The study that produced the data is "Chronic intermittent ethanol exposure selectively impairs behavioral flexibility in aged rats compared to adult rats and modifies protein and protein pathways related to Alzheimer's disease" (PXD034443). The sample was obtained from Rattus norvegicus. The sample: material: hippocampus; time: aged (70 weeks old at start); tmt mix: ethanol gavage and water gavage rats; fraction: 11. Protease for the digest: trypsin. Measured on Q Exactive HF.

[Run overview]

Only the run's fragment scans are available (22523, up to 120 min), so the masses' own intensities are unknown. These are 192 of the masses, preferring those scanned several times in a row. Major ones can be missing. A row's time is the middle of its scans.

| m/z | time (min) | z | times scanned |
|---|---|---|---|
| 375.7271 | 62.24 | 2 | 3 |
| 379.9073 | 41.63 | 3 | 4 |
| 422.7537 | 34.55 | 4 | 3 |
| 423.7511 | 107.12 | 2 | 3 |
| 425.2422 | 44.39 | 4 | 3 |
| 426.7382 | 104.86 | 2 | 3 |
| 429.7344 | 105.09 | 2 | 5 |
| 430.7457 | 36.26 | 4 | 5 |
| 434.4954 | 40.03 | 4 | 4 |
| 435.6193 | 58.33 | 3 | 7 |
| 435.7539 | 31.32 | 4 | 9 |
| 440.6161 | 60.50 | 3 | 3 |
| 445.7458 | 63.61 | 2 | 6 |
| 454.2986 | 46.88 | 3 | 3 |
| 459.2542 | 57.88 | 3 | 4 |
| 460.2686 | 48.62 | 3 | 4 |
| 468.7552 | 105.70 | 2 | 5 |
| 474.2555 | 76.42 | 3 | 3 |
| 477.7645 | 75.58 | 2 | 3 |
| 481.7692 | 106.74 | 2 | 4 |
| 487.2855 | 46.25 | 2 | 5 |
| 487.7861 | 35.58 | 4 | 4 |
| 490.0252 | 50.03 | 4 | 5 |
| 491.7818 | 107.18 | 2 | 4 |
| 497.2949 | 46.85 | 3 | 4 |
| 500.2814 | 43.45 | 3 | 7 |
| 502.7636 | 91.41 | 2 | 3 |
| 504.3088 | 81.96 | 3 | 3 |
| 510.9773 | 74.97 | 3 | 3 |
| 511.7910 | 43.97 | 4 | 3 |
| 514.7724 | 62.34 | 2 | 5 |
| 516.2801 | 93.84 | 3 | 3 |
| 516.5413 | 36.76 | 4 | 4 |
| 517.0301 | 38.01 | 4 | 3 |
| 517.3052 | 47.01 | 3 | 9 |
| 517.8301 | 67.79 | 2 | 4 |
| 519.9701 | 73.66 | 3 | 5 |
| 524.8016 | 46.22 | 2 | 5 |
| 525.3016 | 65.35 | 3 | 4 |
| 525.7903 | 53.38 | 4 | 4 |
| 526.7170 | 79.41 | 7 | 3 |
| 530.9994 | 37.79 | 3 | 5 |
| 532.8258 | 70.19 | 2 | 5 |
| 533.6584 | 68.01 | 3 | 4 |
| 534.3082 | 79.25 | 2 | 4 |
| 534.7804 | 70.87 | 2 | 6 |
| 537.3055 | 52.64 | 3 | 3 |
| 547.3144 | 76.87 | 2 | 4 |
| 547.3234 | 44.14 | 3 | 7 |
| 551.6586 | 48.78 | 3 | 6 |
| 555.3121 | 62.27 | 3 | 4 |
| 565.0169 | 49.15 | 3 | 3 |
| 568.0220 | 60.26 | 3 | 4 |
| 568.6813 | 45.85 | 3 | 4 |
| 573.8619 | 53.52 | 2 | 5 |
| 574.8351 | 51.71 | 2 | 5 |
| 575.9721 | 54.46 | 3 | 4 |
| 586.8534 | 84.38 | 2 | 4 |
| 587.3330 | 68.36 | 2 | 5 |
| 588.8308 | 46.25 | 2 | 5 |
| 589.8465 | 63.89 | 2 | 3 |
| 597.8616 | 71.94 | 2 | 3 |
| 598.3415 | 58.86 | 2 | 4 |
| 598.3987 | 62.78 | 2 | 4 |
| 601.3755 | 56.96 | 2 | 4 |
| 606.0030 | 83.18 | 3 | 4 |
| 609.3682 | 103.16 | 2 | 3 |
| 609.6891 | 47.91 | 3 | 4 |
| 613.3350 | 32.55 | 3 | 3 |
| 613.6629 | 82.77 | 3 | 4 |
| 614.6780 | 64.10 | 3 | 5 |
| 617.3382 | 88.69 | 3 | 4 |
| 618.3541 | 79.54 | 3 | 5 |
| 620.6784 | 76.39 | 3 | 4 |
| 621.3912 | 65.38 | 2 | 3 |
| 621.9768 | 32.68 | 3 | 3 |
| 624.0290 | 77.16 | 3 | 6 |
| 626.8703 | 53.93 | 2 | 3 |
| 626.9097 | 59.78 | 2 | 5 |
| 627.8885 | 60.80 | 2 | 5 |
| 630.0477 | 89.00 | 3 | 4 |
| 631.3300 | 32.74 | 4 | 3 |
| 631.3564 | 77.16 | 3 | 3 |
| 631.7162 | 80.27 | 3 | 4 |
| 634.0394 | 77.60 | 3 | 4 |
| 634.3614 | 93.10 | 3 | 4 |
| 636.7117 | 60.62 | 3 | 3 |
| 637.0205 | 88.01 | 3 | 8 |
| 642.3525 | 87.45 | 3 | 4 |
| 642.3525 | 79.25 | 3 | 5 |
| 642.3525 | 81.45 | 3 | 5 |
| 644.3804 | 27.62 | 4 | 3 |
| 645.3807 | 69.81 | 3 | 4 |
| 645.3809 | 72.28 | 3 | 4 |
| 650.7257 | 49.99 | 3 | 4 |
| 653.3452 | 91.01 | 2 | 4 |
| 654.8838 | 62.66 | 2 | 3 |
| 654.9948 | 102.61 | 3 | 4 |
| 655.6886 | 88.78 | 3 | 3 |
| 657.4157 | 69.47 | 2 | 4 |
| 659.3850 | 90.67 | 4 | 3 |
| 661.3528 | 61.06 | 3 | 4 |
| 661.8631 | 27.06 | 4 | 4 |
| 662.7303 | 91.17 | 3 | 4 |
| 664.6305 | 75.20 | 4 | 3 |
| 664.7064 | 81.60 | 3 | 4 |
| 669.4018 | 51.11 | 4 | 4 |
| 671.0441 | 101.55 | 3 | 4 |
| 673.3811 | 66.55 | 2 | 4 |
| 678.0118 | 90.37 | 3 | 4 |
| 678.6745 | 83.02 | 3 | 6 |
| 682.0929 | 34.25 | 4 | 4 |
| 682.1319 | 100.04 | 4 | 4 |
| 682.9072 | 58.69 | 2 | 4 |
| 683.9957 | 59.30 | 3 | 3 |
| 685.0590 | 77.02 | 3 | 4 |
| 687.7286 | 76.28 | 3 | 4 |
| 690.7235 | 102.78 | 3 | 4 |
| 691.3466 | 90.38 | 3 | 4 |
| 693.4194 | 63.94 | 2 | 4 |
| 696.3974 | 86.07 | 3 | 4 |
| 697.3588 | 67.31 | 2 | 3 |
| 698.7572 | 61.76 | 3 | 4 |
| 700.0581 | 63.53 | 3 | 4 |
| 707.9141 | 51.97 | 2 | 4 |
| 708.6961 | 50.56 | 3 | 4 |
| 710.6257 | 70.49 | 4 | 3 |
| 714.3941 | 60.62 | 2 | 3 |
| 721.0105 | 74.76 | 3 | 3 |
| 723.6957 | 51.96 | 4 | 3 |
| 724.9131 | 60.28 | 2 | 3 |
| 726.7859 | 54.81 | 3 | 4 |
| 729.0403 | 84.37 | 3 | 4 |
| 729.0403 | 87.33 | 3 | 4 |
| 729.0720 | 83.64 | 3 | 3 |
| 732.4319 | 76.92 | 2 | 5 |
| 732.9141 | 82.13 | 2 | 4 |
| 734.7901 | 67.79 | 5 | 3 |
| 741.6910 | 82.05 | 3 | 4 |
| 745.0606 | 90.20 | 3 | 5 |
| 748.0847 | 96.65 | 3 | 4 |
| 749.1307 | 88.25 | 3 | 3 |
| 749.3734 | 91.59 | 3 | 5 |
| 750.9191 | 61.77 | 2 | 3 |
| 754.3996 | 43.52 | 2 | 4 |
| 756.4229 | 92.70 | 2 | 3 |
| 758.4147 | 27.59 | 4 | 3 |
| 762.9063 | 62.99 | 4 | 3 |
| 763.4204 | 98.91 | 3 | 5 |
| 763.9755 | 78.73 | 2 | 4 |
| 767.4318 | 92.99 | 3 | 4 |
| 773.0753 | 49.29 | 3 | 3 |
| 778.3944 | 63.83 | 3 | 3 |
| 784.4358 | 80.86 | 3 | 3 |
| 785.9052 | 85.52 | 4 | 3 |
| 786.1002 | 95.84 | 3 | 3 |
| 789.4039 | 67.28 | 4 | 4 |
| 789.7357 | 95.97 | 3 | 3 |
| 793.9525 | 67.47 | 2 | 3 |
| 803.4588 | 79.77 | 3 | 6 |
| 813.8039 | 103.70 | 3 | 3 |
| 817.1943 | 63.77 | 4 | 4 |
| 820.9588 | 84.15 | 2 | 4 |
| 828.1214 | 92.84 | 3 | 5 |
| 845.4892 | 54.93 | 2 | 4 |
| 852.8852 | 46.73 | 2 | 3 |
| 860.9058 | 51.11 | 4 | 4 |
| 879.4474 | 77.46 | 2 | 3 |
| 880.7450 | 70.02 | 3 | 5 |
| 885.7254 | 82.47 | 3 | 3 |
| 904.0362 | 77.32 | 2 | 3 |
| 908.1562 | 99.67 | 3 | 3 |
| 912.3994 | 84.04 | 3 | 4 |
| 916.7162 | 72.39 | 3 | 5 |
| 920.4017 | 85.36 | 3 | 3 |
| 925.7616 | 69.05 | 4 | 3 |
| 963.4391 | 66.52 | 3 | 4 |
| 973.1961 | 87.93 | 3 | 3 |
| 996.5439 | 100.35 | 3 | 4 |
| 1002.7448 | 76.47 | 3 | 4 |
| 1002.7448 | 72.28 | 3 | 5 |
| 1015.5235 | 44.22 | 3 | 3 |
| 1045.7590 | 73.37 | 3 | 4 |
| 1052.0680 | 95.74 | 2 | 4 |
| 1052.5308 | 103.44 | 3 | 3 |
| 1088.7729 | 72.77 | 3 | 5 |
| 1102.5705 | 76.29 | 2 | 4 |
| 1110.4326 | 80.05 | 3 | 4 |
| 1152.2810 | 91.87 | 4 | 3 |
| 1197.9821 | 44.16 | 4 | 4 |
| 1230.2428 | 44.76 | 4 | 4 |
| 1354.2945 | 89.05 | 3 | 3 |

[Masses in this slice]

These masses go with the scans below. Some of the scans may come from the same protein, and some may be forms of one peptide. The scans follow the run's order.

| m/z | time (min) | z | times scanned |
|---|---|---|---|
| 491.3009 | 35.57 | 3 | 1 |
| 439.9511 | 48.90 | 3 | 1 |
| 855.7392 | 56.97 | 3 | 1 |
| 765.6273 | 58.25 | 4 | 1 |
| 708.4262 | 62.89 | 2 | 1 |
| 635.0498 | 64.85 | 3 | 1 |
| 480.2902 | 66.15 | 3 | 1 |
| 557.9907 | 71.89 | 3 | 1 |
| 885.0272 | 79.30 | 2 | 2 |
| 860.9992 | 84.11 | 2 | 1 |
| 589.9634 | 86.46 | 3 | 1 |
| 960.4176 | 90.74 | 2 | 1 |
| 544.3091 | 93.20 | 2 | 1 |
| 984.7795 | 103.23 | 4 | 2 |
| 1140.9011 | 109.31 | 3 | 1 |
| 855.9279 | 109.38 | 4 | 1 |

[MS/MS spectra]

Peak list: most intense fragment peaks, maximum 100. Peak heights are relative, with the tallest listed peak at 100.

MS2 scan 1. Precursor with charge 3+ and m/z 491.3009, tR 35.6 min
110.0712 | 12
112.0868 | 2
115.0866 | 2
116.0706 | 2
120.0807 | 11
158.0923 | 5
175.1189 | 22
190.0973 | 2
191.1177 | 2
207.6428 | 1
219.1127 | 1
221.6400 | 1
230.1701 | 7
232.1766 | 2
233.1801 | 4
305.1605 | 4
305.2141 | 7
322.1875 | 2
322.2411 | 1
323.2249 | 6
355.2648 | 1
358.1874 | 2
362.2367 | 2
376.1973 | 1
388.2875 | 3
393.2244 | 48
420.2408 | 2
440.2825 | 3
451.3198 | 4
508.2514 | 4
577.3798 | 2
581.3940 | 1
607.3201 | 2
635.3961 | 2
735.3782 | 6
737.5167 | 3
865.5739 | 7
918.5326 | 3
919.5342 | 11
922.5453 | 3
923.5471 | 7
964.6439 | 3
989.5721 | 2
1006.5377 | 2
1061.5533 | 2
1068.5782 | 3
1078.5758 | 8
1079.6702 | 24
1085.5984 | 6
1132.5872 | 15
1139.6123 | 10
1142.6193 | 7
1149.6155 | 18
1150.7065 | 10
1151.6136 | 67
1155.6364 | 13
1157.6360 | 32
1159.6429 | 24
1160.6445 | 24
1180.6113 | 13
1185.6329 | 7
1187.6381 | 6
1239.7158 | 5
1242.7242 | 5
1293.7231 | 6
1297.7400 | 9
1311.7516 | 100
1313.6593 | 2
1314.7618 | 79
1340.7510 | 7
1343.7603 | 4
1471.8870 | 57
Marked peaks: y1 (175.1189); y2 (322.1875); y3 (393.2244); y4 (508.2514); y5 (607.3201); y6 (735.3782); b1 (737.5167); b2 (865.5739); b3 (964.6439); b4 (1079.6702); b5 (1150.7065); y1-NH3 (158.0923); y2-NH3 (305.1605); y3-NH3 (376.1973); precursor (1471.8870); imm(R-NH3) (112.0868); imm(F) (120.0807); cleaved tag (305.2141)
Plausible peptides:
- [TMTpro]-K[TMTpro]QVDAFR 99%
Protein: Proteasome activator complex subunit 2 (Psme2, Q63798)

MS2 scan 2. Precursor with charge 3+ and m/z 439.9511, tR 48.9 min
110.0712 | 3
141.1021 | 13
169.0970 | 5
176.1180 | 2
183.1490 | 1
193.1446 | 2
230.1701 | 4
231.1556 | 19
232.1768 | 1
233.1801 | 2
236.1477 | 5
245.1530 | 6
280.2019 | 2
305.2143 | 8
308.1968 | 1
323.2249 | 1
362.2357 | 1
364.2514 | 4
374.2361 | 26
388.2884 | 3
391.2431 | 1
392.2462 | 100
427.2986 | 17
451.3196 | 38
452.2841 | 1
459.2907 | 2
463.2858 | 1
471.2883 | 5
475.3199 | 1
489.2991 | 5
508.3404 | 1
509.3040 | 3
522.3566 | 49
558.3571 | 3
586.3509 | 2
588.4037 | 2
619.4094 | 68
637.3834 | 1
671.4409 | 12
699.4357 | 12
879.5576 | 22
Marked peaks: y1 (451.3196); y2 (522.3566); y3 (619.4094); b1 (392.2462); b2 (489.2991); b3 (586.3509); b4 (699.4357); b2-H2O (471.2883); a1 (364.2514); a3 (558.3571); a4 (671.4409); int(PA-CO) (141.1021); int(PA) (169.0970); int(PPI) (308.1968); cleaved tag (305.2143)
Plausible peptides:
- [TMTpro]-SPPIPAK[TMTpro] 99%
Protein: Myelin-associated oligodendrocyte basic protein (Mobp, Q63327)

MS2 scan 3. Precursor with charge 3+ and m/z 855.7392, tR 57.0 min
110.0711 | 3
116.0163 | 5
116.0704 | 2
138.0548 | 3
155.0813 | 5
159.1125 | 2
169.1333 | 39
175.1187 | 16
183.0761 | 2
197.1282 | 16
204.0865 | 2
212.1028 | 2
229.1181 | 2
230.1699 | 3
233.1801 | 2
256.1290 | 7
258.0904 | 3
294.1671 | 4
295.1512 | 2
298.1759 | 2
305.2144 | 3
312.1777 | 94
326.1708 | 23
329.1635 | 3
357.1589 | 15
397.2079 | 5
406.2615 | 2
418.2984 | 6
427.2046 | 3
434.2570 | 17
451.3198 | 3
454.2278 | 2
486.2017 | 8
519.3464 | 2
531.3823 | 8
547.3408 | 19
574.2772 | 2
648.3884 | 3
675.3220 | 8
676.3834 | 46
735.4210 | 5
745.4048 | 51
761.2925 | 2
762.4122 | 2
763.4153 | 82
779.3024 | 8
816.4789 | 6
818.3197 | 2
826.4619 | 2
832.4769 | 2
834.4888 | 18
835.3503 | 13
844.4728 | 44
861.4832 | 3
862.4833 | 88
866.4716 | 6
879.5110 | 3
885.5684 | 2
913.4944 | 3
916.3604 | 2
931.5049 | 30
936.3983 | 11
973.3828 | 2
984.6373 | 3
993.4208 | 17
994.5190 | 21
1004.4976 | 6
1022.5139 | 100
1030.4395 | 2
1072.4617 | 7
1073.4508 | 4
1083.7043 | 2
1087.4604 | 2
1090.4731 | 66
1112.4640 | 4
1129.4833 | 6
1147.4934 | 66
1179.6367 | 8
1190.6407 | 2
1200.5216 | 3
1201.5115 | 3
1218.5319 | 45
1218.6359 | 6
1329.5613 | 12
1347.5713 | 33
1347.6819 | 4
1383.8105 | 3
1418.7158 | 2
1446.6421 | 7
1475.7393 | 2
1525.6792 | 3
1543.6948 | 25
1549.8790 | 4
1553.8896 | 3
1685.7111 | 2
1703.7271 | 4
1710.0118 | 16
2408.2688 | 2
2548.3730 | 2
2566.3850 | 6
Marked peaks: y1 (175.1187); y2 (312.1777); y3 (427.2046); y4 (574.2772); y5 (675.3220); y6 (835.3503); y7 (936.3983); y8 (993.4208); y9 (1090.4731); y10 (1147.4934); y11 (1218.5319); y12 (1347.5713); y13 (1446.6421); y14 (1543.6948); y15 (1703.7271); b1 (434.2570); b2 (547.3408); b3 (676.3834); b4 (763.4153); b5 (862.4833); b6 (1022.5139); b8 (1218.6359); b9 (1347.6819); b10 (1418.7158); b11 (1475.7393); y2-H2O (294.1671); y2-NH3 (295.1512); y6-NH3 (818.3197); y9-H2O (1072.4617); y9-NH3 (1073.4508); y10-H2O (1129.4833); y11-H2O (1200.5216); y11-NH3 (1201.5115); y12-H2O (1329.5613); y14-H2O (1525.6792); y15-H2O (1685.7111); b4-H2O (745.4048); b5-H2O (844.4728); b6-H2O (1004.4976); a1 (406.2615); a2 (519.3464); a3 (648.3884); a4 (735.4210); a5 (834.4888); a6 (994.5190); a8 (1190.6407); int(GP) (155.0813); int(PV-CO) (169.1333); int(PV) (197.1282); int(GPG) (212.1028); int(VE) (229.1181); int(PGT) (256.1290); int(C[Carbamidomethyl]P) (258.0904); int(PVE) (326.1708); int(VC[Carbamidomethyl]P) (357.1589); int(PVEA) (397.2079); int(PVEAG) (454.2278); int(C[Carbamidomethyl]PVE) (486.2017); imm(H) (110.0711); cleaved tag (305.2144)
Plausible peptides:
- [TMTpro]-ELESVC[Carbamidomethyl]PVEAGPGTC[Carbamidomethyl]TFDHR 99%
Protein: 2',5'-phosphodiesterase 12 (Pde12, Q6AXQ5)

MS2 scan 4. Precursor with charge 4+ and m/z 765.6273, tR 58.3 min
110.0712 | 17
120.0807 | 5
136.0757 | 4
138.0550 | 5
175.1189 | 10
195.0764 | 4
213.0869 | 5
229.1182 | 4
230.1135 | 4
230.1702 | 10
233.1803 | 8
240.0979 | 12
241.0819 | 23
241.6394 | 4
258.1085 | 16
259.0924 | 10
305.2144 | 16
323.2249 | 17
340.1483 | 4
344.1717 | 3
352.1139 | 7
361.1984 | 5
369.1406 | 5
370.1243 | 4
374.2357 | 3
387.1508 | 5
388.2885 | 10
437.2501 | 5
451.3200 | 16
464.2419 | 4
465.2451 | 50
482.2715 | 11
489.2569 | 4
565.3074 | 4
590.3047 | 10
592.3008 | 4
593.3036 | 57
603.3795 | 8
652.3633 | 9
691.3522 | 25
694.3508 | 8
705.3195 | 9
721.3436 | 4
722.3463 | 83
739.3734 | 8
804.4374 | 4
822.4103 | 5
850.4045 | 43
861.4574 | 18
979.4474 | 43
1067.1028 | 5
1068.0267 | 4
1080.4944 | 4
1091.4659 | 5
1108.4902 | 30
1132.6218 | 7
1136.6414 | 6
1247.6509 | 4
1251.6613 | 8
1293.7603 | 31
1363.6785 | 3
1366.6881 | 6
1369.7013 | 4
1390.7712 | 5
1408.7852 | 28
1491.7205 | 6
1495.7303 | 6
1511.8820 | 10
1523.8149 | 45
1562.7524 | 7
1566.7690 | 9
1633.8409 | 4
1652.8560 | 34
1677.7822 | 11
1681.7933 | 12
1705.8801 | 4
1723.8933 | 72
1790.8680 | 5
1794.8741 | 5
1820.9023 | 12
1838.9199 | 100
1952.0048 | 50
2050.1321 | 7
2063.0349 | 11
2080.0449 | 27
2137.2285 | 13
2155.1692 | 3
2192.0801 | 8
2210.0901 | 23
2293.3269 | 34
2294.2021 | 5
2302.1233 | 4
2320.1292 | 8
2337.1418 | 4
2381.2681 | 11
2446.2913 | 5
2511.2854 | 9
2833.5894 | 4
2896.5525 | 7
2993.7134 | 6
Marked peaks: y1 (175.1189); y2 (361.1984); y3 (489.2569); y4 (590.3047); y5 (691.3522); y6 (804.4374); y7 (861.4574); y8 (1293.7603); y9 (1408.7852); y10 (1523.8149); y11 (1652.8560); y12 (1723.8933); y13 (1838.9199); y14 (1952.0048); y15 3+ (694.3508); y16 (2210.0901); b1 (465.2451); b2 (593.3036); b3 (722.3463); b4 (850.4045); b5 (979.4474); b6 (1108.4902); y2-NH3 (344.1717); y9-H2O (1390.7712); y12-H2O (1705.8801); y13-H2O (1820.9023); y15-H2O (2063.0349); y16-H2O (2192.0801); y17-H2O (2320.1292); b3-NH3 (705.3195); b6-NH3 (1091.4659); a1 (437.2501); a2 (565.3074); a4 (822.4103); a6 (1080.4944); int(LD) (229.1182); int(TQ) (230.1135); int(QE-H2O) (240.0979); int(EE-H2O) (241.0819); int(QE) (258.1085); int(EE) (259.0924); int(EQE-H2O) (369.1406); int(EQE) (387.1508); cleaved tag (305.2144)
Plausible peptides:
- [TMTpro]-C[Carbamidomethyl]QEQEELDAEDDK[TMTpro]GLTTQWR 99%
Protein: Lymphocyte specific 1, isoform CRA_a (Lsp1, Q4QQV6)

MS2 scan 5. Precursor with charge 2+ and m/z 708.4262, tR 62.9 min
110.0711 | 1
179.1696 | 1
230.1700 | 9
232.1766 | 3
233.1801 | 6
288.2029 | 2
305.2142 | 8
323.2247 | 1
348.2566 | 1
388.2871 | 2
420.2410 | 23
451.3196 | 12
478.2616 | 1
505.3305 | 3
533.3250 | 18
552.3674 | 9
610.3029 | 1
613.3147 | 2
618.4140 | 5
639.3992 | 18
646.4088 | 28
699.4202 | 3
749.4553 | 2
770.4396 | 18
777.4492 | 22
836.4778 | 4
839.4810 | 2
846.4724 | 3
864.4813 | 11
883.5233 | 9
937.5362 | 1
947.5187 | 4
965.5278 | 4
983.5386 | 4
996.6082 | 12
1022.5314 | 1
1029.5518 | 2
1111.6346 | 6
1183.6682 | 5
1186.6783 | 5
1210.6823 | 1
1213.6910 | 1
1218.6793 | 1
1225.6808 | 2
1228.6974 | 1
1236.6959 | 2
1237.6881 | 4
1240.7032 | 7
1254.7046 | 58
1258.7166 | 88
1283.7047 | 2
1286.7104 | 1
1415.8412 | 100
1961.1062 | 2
Marked peaks: y1 (451.3196); y2 (552.3674); y3 (639.3992); y4 (770.4396); y5 (883.5233); y6 (996.6082); b1 (420.2410); b2 (533.3250); b3 (646.4088); b4 (777.4492); b5 (864.4813); b6 (965.5278); b5-H2O (846.4724); b6-H2O (947.5187); a2 (505.3305); a3 (618.4140); a4 (749.4553); a6 (937.5362); precursor-H2O 2+ (699.4202); precursor (1415.8412); cleaved tag (305.2142)
Plausible peptides:
- [TMTpro]-DLLMSTK[TMTpro] 99%
Protein: Neurobeachin (Nbea, A0A8I6AP41)

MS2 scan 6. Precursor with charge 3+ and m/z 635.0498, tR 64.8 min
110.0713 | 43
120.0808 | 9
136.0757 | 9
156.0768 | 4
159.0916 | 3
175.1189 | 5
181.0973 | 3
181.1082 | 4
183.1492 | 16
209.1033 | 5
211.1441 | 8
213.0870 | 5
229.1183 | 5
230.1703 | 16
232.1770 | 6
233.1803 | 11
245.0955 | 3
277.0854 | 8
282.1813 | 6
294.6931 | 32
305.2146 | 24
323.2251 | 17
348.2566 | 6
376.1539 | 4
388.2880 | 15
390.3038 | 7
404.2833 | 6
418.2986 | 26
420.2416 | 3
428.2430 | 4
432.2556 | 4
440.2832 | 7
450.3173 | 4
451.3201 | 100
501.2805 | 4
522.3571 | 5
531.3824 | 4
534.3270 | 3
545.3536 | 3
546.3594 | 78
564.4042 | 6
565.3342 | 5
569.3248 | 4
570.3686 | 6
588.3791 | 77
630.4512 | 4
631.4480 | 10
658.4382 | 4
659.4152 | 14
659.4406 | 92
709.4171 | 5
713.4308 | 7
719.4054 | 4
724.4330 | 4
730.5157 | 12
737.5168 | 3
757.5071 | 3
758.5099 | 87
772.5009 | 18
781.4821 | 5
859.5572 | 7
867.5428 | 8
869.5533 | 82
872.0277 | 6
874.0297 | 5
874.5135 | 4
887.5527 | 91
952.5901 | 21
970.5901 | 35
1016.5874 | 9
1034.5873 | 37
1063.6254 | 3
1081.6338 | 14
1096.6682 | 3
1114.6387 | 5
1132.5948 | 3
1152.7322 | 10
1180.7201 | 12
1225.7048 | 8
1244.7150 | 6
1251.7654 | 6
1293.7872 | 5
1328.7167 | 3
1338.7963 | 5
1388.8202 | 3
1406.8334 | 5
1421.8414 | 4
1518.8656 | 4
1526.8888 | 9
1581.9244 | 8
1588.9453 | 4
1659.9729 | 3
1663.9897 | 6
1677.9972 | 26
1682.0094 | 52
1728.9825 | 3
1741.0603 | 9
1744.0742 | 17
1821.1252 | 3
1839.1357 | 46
Marked peaks: y1 (451.3201); y2 (588.3791); y2 2+ (294.6931); y3 (659.4152); y4 (772.5009); y5 (869.5533); y6 (1016.5874); b1 (418.2986); b2 (546.3594); b3 (659.4406); b4 (758.5099); b5 (887.5527); b6 (1034.5873); b8 (1244.7150); y2-H2O (570.3686); y6-CH4SO (952.5901); y7-CH4SO (1081.6338); y9-CH4SO (1293.7872); y10-CH4SO (1421.8414); b6-CH4SO (970.5901); b8-CH4SO (1180.7201); b9-CH4SO (1251.7654); b10-CH4SO (1388.8202); a1 (390.3038); a3 (631.4480); a4 (730.5157); a5 (859.5572); int(AH-CO) (181.1082); int(PL-CO) (183.1492); int(AH) (209.1033); int(PL) (211.1441); int(VE) (229.1183); int(M[Oxidation]P) (245.0955); int(EM[Oxidation]) (277.0854); int(PLA) (282.1813); int(VEM[Oxidation]) (376.1539); imm(H) (110.0713); cleaved tag (305.2146)
Plausible peptides:
- [TMTpro]-LQLVEM[Oxidation]PLAHK[TMTpro] 99%
Protein: Serpin H1 (Serpinh1, P29457)

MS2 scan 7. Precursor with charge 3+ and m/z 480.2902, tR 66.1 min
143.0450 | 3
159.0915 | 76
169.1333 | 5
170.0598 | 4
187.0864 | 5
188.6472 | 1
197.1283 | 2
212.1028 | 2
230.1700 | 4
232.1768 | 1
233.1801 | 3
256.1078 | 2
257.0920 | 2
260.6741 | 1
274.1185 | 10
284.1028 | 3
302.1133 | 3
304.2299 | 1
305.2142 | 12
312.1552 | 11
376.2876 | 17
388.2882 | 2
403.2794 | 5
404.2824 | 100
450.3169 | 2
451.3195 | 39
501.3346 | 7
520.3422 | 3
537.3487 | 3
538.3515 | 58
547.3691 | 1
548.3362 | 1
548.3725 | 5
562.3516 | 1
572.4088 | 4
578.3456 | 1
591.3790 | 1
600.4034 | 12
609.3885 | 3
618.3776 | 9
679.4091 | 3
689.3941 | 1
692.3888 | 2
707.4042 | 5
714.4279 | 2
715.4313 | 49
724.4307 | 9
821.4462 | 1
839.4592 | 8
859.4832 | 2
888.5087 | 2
Marked peaks: y1 (451.3195); y2 (538.3515); y3 (724.4307); y4 (839.4592); b1 (404.2824); b2 (501.3346); b3 (600.4034); b4 (715.4313); y2-H2O (520.3422); y2-H2O 2+ (260.6741); y3-NH3 (707.4042); y4-H2O (821.4462); a1 (376.2876); a3 (572.4088); int(PV-CO) (169.1333); int(PV) (197.1283); int(WS-H2O) (256.1078); int(WS) (274.1185); int(DW) (302.1133); int(PVD) (312.1552); imm(W) (159.0915); cleaved tag (305.2142)
Plausible peptides:
- [TMTpro]-VPVDWSK[TMTpro] 99%
Protein: Plastin-3 (Pls3, Q63598)

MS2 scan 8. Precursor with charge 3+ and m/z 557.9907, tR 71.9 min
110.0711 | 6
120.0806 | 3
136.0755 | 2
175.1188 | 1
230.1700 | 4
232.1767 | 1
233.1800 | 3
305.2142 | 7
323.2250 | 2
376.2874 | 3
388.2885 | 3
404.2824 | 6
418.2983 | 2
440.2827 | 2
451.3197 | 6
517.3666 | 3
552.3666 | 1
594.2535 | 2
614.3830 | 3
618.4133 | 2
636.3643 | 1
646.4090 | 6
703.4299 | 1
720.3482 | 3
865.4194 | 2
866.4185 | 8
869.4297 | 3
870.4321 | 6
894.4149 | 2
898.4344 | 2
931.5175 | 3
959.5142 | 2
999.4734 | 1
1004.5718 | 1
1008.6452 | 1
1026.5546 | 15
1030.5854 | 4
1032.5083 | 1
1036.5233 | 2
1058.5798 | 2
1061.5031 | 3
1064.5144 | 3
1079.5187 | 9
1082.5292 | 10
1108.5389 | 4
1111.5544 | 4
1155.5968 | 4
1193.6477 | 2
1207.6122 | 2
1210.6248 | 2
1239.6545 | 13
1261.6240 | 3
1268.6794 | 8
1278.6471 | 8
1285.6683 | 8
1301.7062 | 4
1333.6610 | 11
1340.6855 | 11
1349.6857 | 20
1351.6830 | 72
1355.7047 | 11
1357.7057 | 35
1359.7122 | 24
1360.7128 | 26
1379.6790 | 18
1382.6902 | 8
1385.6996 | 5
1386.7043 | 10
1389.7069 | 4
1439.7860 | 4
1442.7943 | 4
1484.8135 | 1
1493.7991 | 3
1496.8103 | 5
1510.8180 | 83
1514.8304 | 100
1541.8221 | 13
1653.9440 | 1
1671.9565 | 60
Marked peaks: no assignments
Plausible peptides: no confident match

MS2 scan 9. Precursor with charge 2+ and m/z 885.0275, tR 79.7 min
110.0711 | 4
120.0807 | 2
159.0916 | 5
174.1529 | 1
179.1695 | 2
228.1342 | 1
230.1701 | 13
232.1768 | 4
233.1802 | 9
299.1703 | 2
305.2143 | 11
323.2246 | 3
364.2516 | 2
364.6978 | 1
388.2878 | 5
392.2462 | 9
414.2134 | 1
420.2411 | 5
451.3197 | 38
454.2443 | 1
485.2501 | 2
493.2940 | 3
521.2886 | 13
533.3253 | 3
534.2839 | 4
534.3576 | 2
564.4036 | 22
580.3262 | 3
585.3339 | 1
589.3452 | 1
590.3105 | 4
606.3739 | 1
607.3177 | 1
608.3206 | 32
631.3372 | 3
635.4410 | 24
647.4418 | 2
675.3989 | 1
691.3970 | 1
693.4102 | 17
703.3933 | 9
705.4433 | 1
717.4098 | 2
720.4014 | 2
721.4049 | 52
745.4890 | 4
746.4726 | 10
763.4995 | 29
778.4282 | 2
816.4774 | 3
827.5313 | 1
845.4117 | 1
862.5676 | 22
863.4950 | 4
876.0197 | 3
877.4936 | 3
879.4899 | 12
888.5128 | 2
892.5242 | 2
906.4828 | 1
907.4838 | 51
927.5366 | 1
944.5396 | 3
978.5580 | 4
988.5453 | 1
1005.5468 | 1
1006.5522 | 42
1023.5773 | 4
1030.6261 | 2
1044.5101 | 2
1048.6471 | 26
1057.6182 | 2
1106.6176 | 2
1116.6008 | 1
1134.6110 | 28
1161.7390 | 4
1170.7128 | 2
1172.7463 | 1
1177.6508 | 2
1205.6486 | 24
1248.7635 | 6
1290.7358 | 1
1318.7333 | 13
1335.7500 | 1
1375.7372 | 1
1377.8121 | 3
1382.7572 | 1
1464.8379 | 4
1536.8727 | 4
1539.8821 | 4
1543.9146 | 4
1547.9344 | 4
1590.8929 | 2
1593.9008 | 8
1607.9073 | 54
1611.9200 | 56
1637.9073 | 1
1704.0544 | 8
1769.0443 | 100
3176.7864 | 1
Marked peaks: y1 (451.3197); y2 (564.4036); y3 (635.4410); y4 (763.4995); y5 (862.5676); y6 (1048.6471); y7 (1161.7390); y8 (1248.7635); y9 (1377.8121); b1 (392.2462); b2 (521.2886); b3 (608.3206); b4 (721.4049); b5 (907.4838); b6 (1006.5522); b7 (1134.6110); b8 (1205.6486); b9 (1318.7333); y4-H2O (745.4890); y4-NH3 (746.4726); b3-H2O (590.3105); b4-H2O (703.3933); b6-H2O (988.5453); b7-H2O (1116.6008); a1 (364.2516); a2 (493.2940); a3 (580.3262); a4 (693.4102); a5 (879.4899); a6 (978.5580); a7 (1106.6176); a8 (1177.6508); a9 (1290.7358); precursor-H2O 2+ (876.0197); precursor (1769.0443); int(VQ) (228.1342); int(VQA) (299.1703); int(WVQ) (414.2134); int(WVQA) (485.2501); imm(W) (159.0916); cleaved tag (305.2143)
Plausible peptides:
- [TMTpro]-SESIWVQALK[TMTpro] 99%
Protein: Neurobeachin (Nbea, A0A8I6AP41)

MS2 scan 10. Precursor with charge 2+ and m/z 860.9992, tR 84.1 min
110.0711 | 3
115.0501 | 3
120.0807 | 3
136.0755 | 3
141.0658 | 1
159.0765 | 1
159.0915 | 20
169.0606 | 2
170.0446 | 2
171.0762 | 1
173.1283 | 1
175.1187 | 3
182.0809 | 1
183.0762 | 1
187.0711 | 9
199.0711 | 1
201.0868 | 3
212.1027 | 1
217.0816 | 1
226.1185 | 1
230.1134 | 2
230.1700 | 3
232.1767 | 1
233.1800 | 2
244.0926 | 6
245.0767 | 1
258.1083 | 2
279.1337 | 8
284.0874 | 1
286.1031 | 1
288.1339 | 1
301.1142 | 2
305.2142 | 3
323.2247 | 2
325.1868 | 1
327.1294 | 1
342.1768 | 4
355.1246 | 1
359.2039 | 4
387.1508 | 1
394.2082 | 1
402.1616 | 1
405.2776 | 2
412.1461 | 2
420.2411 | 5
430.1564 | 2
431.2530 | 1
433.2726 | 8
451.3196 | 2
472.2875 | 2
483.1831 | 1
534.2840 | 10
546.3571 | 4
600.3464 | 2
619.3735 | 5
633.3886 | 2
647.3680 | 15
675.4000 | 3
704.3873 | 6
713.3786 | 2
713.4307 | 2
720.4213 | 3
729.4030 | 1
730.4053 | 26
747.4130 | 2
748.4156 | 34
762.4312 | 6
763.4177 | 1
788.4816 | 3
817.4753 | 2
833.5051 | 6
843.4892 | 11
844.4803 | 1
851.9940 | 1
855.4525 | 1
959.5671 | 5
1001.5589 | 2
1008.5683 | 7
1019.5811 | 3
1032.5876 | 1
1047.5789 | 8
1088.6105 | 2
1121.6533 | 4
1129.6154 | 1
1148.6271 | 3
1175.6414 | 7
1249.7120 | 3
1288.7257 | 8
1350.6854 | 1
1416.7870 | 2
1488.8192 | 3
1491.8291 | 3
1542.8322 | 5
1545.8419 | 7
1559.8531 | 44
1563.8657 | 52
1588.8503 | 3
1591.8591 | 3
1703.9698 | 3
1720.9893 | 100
Marked peaks: y1 (175.1187); y3 (359.2039); y4 (472.2875); y5 (600.3464); y6 (713.4307); y8 (959.5671); y9 (1088.6105); y10 (1175.6414); y11 (1288.7257); b1 (433.2726); b2 (546.3571); b3 (633.3886); b4 (762.4312); b6 (1008.5683); b7 (1121.6533); b8 (1249.7120); y3-NH3 (342.1768); b5-H2O (843.4892); b5-NH3 (844.4803); a1 (405.2776); precursor-H2O 2+ (851.9940); precursor (1720.9893); imm(F) (120.0807); cleaved tag (305.2142)
Plausible peptides:
- [TMTpro]-QLSEVFIQLPSR 99%
Protein: SWI/SNF-related matrix-associated actin-dependent regulator of chromatin subfamily A member 4 (Smarca4, Q8K1P7)

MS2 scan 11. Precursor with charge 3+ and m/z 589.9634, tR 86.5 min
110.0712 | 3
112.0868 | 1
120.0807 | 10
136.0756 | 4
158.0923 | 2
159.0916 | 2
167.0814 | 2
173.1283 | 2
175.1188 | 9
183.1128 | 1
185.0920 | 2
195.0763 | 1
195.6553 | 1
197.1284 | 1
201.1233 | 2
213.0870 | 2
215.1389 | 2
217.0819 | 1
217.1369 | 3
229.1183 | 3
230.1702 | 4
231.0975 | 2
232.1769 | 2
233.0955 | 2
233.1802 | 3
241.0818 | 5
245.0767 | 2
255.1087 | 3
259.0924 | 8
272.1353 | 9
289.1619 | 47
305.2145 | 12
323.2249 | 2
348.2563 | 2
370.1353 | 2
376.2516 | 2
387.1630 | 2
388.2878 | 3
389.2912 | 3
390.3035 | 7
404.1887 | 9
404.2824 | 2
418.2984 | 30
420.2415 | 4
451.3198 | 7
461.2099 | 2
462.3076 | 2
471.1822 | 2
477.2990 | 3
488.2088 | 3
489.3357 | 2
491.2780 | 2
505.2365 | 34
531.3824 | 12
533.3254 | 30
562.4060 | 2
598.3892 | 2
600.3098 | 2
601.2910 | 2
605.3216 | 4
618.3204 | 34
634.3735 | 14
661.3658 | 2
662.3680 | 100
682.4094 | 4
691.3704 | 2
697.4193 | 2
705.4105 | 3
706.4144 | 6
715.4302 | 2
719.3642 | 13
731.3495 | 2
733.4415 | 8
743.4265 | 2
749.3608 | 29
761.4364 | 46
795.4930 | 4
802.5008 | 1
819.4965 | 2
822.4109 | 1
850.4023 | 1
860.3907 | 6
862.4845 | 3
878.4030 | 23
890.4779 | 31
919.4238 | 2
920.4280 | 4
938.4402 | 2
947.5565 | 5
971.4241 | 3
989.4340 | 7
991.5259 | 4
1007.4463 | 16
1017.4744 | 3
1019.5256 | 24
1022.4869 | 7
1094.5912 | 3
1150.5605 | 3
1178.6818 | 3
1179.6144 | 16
Marked peaks: y1 (175.1188); b1 (420.2415); b2 (533.3254); b3 (634.3735); b4 (733.4415); b5 (862.4845); y1-NH3 (158.0923); b4-H2O (715.4302); imm(R-NH3) (112.0868); cleaved tag (305.2145)
Plausible peptides:
- [TMTpro]-DITVEDMNELER 90%
Protein: Cyclin Y (Ccny, A0A8I5ZU57)

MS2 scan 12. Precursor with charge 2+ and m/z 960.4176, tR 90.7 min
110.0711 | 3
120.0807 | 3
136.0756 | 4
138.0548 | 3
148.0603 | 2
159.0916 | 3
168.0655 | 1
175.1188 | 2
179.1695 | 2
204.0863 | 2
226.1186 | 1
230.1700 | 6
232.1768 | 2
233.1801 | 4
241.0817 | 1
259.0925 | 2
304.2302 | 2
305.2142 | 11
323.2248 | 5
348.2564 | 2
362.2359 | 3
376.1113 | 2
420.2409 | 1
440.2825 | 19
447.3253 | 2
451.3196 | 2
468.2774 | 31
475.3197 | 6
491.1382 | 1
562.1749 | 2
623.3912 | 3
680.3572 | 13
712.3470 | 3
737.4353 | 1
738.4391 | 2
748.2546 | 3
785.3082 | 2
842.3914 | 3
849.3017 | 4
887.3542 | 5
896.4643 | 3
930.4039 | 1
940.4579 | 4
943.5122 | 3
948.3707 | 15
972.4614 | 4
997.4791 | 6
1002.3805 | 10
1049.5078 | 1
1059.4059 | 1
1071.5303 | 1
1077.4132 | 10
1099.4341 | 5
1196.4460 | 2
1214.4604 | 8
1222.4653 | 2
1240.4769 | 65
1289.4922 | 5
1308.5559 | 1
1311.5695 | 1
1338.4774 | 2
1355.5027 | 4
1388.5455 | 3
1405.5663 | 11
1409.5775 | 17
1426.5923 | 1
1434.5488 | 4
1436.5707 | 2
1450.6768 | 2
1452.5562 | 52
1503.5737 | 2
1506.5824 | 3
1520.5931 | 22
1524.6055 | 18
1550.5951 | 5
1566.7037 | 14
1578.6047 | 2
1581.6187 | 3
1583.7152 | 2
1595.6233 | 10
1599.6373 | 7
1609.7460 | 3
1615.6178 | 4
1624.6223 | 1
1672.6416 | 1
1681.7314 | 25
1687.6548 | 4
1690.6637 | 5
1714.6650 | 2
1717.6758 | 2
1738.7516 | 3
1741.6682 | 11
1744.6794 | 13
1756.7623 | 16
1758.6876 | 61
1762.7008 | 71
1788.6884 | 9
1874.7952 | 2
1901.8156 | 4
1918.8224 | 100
Marked peaks: y3 (376.1113); y4 (491.1382); y5 (562.1749); y6 (748.2546); y7 (849.3017); y8 (948.3707); y9 (1077.4132); y10 (1240.4769); y11 (1355.5027); y12 (1452.5562); b1 (468.2774); b3 (680.3572); b5 (972.4614); b6 (1071.5303); b11 (1681.7314); b12 (1738.7516); y9-H2O (1059.4059); y10-H2O (1222.4653); y12-H2O (1434.5488); a1 (440.2825); imm(Y) (136.0756); imm(W) (159.0916); cleaved tag (305.2142)
Plausible peptides:
- [TMTpro]-YPDYEVTWADDGY and a sodium ion in place of a proton (+21.982 Da), position not fixed by the fragments 90%
Protein: 14 kDa phosphohistidine phosphatase (Phpt1, A6JT83)

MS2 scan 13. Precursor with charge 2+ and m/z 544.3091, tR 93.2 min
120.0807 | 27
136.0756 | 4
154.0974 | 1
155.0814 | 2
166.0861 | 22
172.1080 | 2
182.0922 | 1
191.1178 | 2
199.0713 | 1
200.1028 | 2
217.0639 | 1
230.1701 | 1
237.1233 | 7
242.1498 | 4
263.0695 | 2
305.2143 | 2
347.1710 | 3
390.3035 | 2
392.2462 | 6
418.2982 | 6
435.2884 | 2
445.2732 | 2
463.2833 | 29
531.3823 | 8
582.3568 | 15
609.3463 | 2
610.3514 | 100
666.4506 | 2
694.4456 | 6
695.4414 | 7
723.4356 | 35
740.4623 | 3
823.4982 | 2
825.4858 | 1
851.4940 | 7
Marked peaks: y1 (166.0861); y2 (237.1233); b1 (392.2462); b2 (463.2833); b3 (610.3514); b4 (723.4356); b5 (851.4940); y3-H2O (347.1710); b2-H2O (445.2732); a2 (435.2884); a3 (582.3568); a4 (695.4414); a5 (823.4982); int(QA-CO) (172.1080); int(QA) (200.1028); int(LQ) (242.1498); imm(F) (120.0807); cleaved tag (305.2143)
Plausible peptides:
- [TMTpro]-SAFLQAF 99%
Protein: Mitochondrial Rho GTPase 2 (Rhot2, Q7TSA0)

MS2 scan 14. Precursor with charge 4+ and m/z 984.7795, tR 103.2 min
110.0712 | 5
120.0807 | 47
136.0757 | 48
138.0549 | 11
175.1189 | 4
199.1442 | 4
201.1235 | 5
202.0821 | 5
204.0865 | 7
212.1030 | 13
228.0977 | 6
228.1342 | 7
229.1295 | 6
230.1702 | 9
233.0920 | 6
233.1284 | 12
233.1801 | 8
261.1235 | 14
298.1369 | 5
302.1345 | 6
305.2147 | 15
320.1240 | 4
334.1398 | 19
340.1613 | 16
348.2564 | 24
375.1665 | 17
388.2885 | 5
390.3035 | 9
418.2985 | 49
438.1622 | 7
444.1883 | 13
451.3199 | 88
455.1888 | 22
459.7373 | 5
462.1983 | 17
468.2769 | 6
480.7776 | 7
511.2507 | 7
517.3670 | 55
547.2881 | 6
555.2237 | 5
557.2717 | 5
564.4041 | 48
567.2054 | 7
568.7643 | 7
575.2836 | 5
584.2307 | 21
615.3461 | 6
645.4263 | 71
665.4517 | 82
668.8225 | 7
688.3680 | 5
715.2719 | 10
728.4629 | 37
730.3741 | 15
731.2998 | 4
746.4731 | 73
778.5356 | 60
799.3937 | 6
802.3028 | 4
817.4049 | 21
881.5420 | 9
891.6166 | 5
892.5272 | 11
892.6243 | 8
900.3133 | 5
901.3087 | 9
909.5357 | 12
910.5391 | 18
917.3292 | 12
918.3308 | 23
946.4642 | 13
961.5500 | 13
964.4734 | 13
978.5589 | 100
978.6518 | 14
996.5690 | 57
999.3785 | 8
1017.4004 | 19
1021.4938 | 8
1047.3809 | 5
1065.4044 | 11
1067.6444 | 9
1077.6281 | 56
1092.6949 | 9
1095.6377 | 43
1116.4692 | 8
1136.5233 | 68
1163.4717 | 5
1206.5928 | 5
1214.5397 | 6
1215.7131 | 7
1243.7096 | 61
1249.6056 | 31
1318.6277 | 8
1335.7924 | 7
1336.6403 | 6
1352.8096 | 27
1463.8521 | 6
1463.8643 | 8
Marked peaks: y1 (451.3199); y2 (564.4041); y3 (665.4517); y4 (778.5356); y5 (891.6166); y6 (978.6518); y7 (1092.6949); y9 (1352.8096); b1 (418.2985); b2 (517.3670); b3 (645.4263); b4 (746.4731); b5 (909.5357); b6 (996.5690); b7 (1095.6377); y9-NH3 (1335.7924); y10-NH3 (1463.8521); b4-H2O (728.4629); b6-H2O (978.5589); b7-H2O (1077.6281); a1 (390.3035); a5 (881.5420); a7 (1067.6444); int(VV) (199.1442); int(SL) (201.1235); int(NS) (202.0821); int(PN) (212.1030); int(VQ) (228.1342); int(PY-CO) (233.1284); int(PY) (261.1235); int(SDV) (302.1345); int(PNQ) (340.1613); int(PYN) (375.1665); int(PNQD) (455.1888); int(PYNS) (462.1983); int(PYNSL) (575.2836); int(PNQDE) (584.2307); int(PYNSLL) (688.3680); int(PNQDEM) (715.2719); imm(F) (120.0807); imm(Y) (136.0757); cleaved tag (305.2147)
Plausible peptides:
- [TMTpro]-LVQTYSVFPNQDEMSDVVVQPYNSLLTLK[TMTpro] 99%
Protein: Tubulin gamma-1 chain (Tubg1, P83888)

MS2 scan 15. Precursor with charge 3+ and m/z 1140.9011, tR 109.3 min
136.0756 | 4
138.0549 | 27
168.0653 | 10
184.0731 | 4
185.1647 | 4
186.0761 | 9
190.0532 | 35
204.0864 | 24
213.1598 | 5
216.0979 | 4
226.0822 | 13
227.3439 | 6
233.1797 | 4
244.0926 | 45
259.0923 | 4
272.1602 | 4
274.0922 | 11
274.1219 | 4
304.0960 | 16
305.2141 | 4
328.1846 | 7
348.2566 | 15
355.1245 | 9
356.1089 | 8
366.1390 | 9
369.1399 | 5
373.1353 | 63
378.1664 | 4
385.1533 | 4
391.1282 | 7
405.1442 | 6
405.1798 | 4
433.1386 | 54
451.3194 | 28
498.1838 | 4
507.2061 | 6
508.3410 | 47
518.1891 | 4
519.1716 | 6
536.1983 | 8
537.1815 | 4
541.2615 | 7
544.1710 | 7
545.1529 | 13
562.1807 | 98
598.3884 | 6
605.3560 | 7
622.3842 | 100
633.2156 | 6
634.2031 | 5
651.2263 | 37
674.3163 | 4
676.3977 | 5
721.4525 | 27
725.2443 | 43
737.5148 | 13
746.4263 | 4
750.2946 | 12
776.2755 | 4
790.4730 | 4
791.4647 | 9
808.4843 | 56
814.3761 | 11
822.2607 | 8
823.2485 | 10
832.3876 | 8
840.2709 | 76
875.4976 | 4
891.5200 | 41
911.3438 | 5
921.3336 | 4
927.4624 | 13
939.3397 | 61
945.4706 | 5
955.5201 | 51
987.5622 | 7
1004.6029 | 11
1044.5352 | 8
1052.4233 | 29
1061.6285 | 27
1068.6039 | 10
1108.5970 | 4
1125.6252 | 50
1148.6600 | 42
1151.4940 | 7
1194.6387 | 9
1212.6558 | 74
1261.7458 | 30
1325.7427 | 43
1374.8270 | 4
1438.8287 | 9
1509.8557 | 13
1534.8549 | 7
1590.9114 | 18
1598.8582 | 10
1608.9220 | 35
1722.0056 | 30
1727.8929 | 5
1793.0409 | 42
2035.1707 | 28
Marked peaks: y1 (451.3194); y2 (508.3410); y3 (622.3842); y4 (721.4525); y5 (808.4843); y6 (955.5201); y7 (1068.6039); y8 (1125.6252); y9 (1212.6558); y10 (1325.7427); y11 (1438.8287); y12 (1598.8582); y13 (1727.8929); b1 (190.0532); b2 (304.0960); b3 (433.1386); b4 (562.1807); b5 (725.2443); b6 (840.2709); b7 (939.3397); b8 (1052.4233); b9 (1151.4940); y3-NH3 (605.3560); y5-H2O (790.4730); y5-NH3 (791.4647); y6-CH4SO (891.5200); y7-CH4SO (1004.6029); y8-CH4SO (1061.6285); y8-NH3 (1108.5970); y9-CH4SO (1148.6600); y9-H2O (1194.6387); y10-CH4SO (1261.7458); y11-CH4SO (1374.8270); y12-CH4SO (1534.8549); b3-CH4SO (369.1399); b4-CH4SO (498.1838); b4-H2O (544.1710); b4-NH3 (545.1529); b6-CH4SO (776.2755); b6-H2O (822.2607); b6-NH3 (823.2485); b7-H2O (921.3336); a3 (405.1442); a7 (911.3438); int(VI-CO) (185.1647); int(VI) (213.1598); int(GTG) (216.0979); int(NE-H2O) (226.0822); int(NE) (244.0926); int(EE) (259.0923); int(LGT) (272.1602); int(C[Carbamidomethyl]I) (274.1219); int(DVI) (328.1846); int(NEE-H2O) (355.1245); int(NEE) (373.1353); int(YDV) (378.1664); int(TEC[Carbamidomethyl]) (391.1282); int(SGIM[Oxidation]) (405.1798); int(EYDV) (507.2061); int(NEEY) (536.1983); int(EEYD) (537.1815); imm(Y) (136.0756); cleaved tag (305.2141)
Plausible peptides:
- [Acetyl]-M[Oxidation]NEEYDVIVLGTGLTEC[Carbamidomethyl]ILSGIM[Oxidation]SVNGK[TMTpro] 99%
Protein: Rab GDP dissociation inhibitor beta (Gdi2, P50399)

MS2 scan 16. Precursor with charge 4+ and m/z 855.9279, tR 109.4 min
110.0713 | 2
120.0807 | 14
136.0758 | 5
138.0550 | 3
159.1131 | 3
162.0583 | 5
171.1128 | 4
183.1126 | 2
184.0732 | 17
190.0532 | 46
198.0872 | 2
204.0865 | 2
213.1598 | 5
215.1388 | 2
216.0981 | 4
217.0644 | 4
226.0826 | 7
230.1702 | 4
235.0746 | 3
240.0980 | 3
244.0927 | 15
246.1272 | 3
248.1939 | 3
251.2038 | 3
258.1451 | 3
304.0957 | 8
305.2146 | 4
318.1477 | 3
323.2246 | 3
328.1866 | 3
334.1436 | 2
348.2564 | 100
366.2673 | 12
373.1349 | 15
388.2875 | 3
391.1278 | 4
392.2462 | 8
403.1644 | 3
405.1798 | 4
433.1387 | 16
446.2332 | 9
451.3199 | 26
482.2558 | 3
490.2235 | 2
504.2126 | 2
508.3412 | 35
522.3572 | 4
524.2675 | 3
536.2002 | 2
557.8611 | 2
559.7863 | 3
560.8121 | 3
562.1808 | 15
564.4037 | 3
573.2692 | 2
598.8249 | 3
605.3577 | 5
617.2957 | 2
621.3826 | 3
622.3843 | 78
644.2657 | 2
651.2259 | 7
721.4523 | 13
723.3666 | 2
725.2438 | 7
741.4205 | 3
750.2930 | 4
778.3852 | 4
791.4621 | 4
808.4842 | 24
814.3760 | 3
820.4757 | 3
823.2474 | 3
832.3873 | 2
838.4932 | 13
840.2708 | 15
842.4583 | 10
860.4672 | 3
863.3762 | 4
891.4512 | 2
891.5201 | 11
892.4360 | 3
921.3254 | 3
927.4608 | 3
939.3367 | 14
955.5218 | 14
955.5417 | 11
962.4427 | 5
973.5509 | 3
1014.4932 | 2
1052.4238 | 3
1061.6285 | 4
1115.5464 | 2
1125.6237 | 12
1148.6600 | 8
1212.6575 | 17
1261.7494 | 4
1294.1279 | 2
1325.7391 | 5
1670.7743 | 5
Same neutral mass as scan 15, in a different charge state and at about the same time. Shared peaks include scan 15's y2, y3, y4, y5, y6, y8, y9 and y10.
Marked peaks: y1 (451.3199); y2 (508.3412); y3 (622.3843); y4 (721.4523); y5 (808.4842); y6 (955.5218); y8 (1125.6237); y9 (1212.6575); y10 (1325.7391); b1 (190.0532); b2 (304.0957); b3 (433.1387); b4 (562.1808); b5 (725.2438); b6 (840.2708); b7 (939.3367); b8 (1052.4238); y3-NH3 (605.3577); y5-NH3 (791.4621); y6-CH4SO (891.5201); y8-CH4SO (1061.6285); y9-CH4SO (1148.6600); y10-CH4SO (1261.7494); b2-CH4SO (240.0980); b6-NH3 (823.2474); b7-H2O (921.3254); a1 (162.0583); int(LG) (171.1128); int(GTG-H2O) (198.0872); int(VI) (213.1598); int(LT) (215.1388); int(GTG) (216.0981); int(M[Oxidation]S-H2O) (217.0644); int(NE-H2O) (226.0826); int(M[Oxidation]S) (235.0746); int(NE) (244.0927); int(LSG) (258.1451); int(GIM[Oxidation]) (318.1477); int(DVI) (328.1866); int(M[Oxidation]SV) (334.1436); int(NEE) (373.1349); int(TEC[Carbamidomethyl]) (391.1278); int(EC[Carbamidomethyl]I) (403.1644); int(SGIM[Oxidation]) (405.1798); int(LTEC[Carbamidomethyl]) (504.2126); int(NEEY) (536.2002); imm(Y) (136.0758); cleaved tag (305.2146)
Plausible peptides:
- [Acetyl]-M[Oxidation]NEEYDVIVLGTGLTEC[Carbamidomethyl]ILSGIM[Oxidation]SVNGK[TMTpro] 99%
Protein: Rab GDP dissociation inhibitor beta (Gdi2, P50399)

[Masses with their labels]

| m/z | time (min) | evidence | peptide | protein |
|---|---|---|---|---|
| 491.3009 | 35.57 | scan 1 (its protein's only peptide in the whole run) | [TMTpro]-K[TMTpro]QVDAFR | Psme2 (rests on one peptide) |
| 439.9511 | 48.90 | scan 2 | [TMTpro]-SPPIPAK[TMTpro] | Mobp |
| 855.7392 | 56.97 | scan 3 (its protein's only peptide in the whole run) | [TMTpro]-ELESVC[Carbamidomethyl]PVEAGPGTC[Carbamidomethyl]TFDHR | Pde12 (rests on one peptide) |
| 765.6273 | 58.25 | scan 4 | [TMTpro]-C[Carbamidomethyl]QEQEELDAEDDK[TMTpro]GLTTQWR | Lsp1 |
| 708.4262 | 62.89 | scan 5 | [TMTpro]-DLLMSTK[TMTpro] | Nbea |
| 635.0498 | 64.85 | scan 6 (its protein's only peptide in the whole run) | [TMTpro]-LQLVEM[Oxidation]PLAHK[TMTpro] | Serpinh1 (rests on one peptide) |
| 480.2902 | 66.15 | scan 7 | [TMTpro]-VPVDWSK[TMTpro] | Pls3 |
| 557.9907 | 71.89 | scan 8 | not assigned | - |
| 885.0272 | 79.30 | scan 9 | [TMTpro]-SESIWVQALK[TMTpro] | Nbea |
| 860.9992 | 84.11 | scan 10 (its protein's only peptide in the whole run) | [TMTpro]-QLSEVFIQLPSR | Smarca4 (rests on one peptide) |
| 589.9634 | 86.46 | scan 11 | [TMTpro]-DITVEDMNELER | Ccny |
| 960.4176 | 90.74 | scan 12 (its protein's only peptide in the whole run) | [TMTpro]-YPDYEVTWADDGY and a sodium ion in place of a proton (+21.982 Da), position not fixed by the fragments | Phpt1 (rests on one peptide) |
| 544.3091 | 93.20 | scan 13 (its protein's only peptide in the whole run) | [TMTpro]-SAFLQAF | Rhot2 (rests on one peptide) |
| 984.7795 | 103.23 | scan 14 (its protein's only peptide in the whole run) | [TMTpro]-LVQTYSVFPNQDEMSDVVVQPYNSLLTLK[TMTpro] | Tubg1 (rests on one peptide) |
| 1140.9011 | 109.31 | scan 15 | [Acetyl]-M[Oxidation]NEEYDVIVLGTGLTEC[Carbamidomethyl]ILSGIM[Oxidation]SVNGK[TMTpro] | Gdi2 |
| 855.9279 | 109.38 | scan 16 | [Acetyl]-M[Oxidation]NEEYDVIVLGTGLTEC[Carbamidomethyl]ILSGIM[Oxidation]SVNGK[TMTpro] | Gdi2 |

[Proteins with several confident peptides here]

- Scans 5 and 9: 2 peptides of Neurobeachin (Nbea, A0A8I6AP41). These scans cover residues 750-759 and 1018-1024 of its 2956 residues.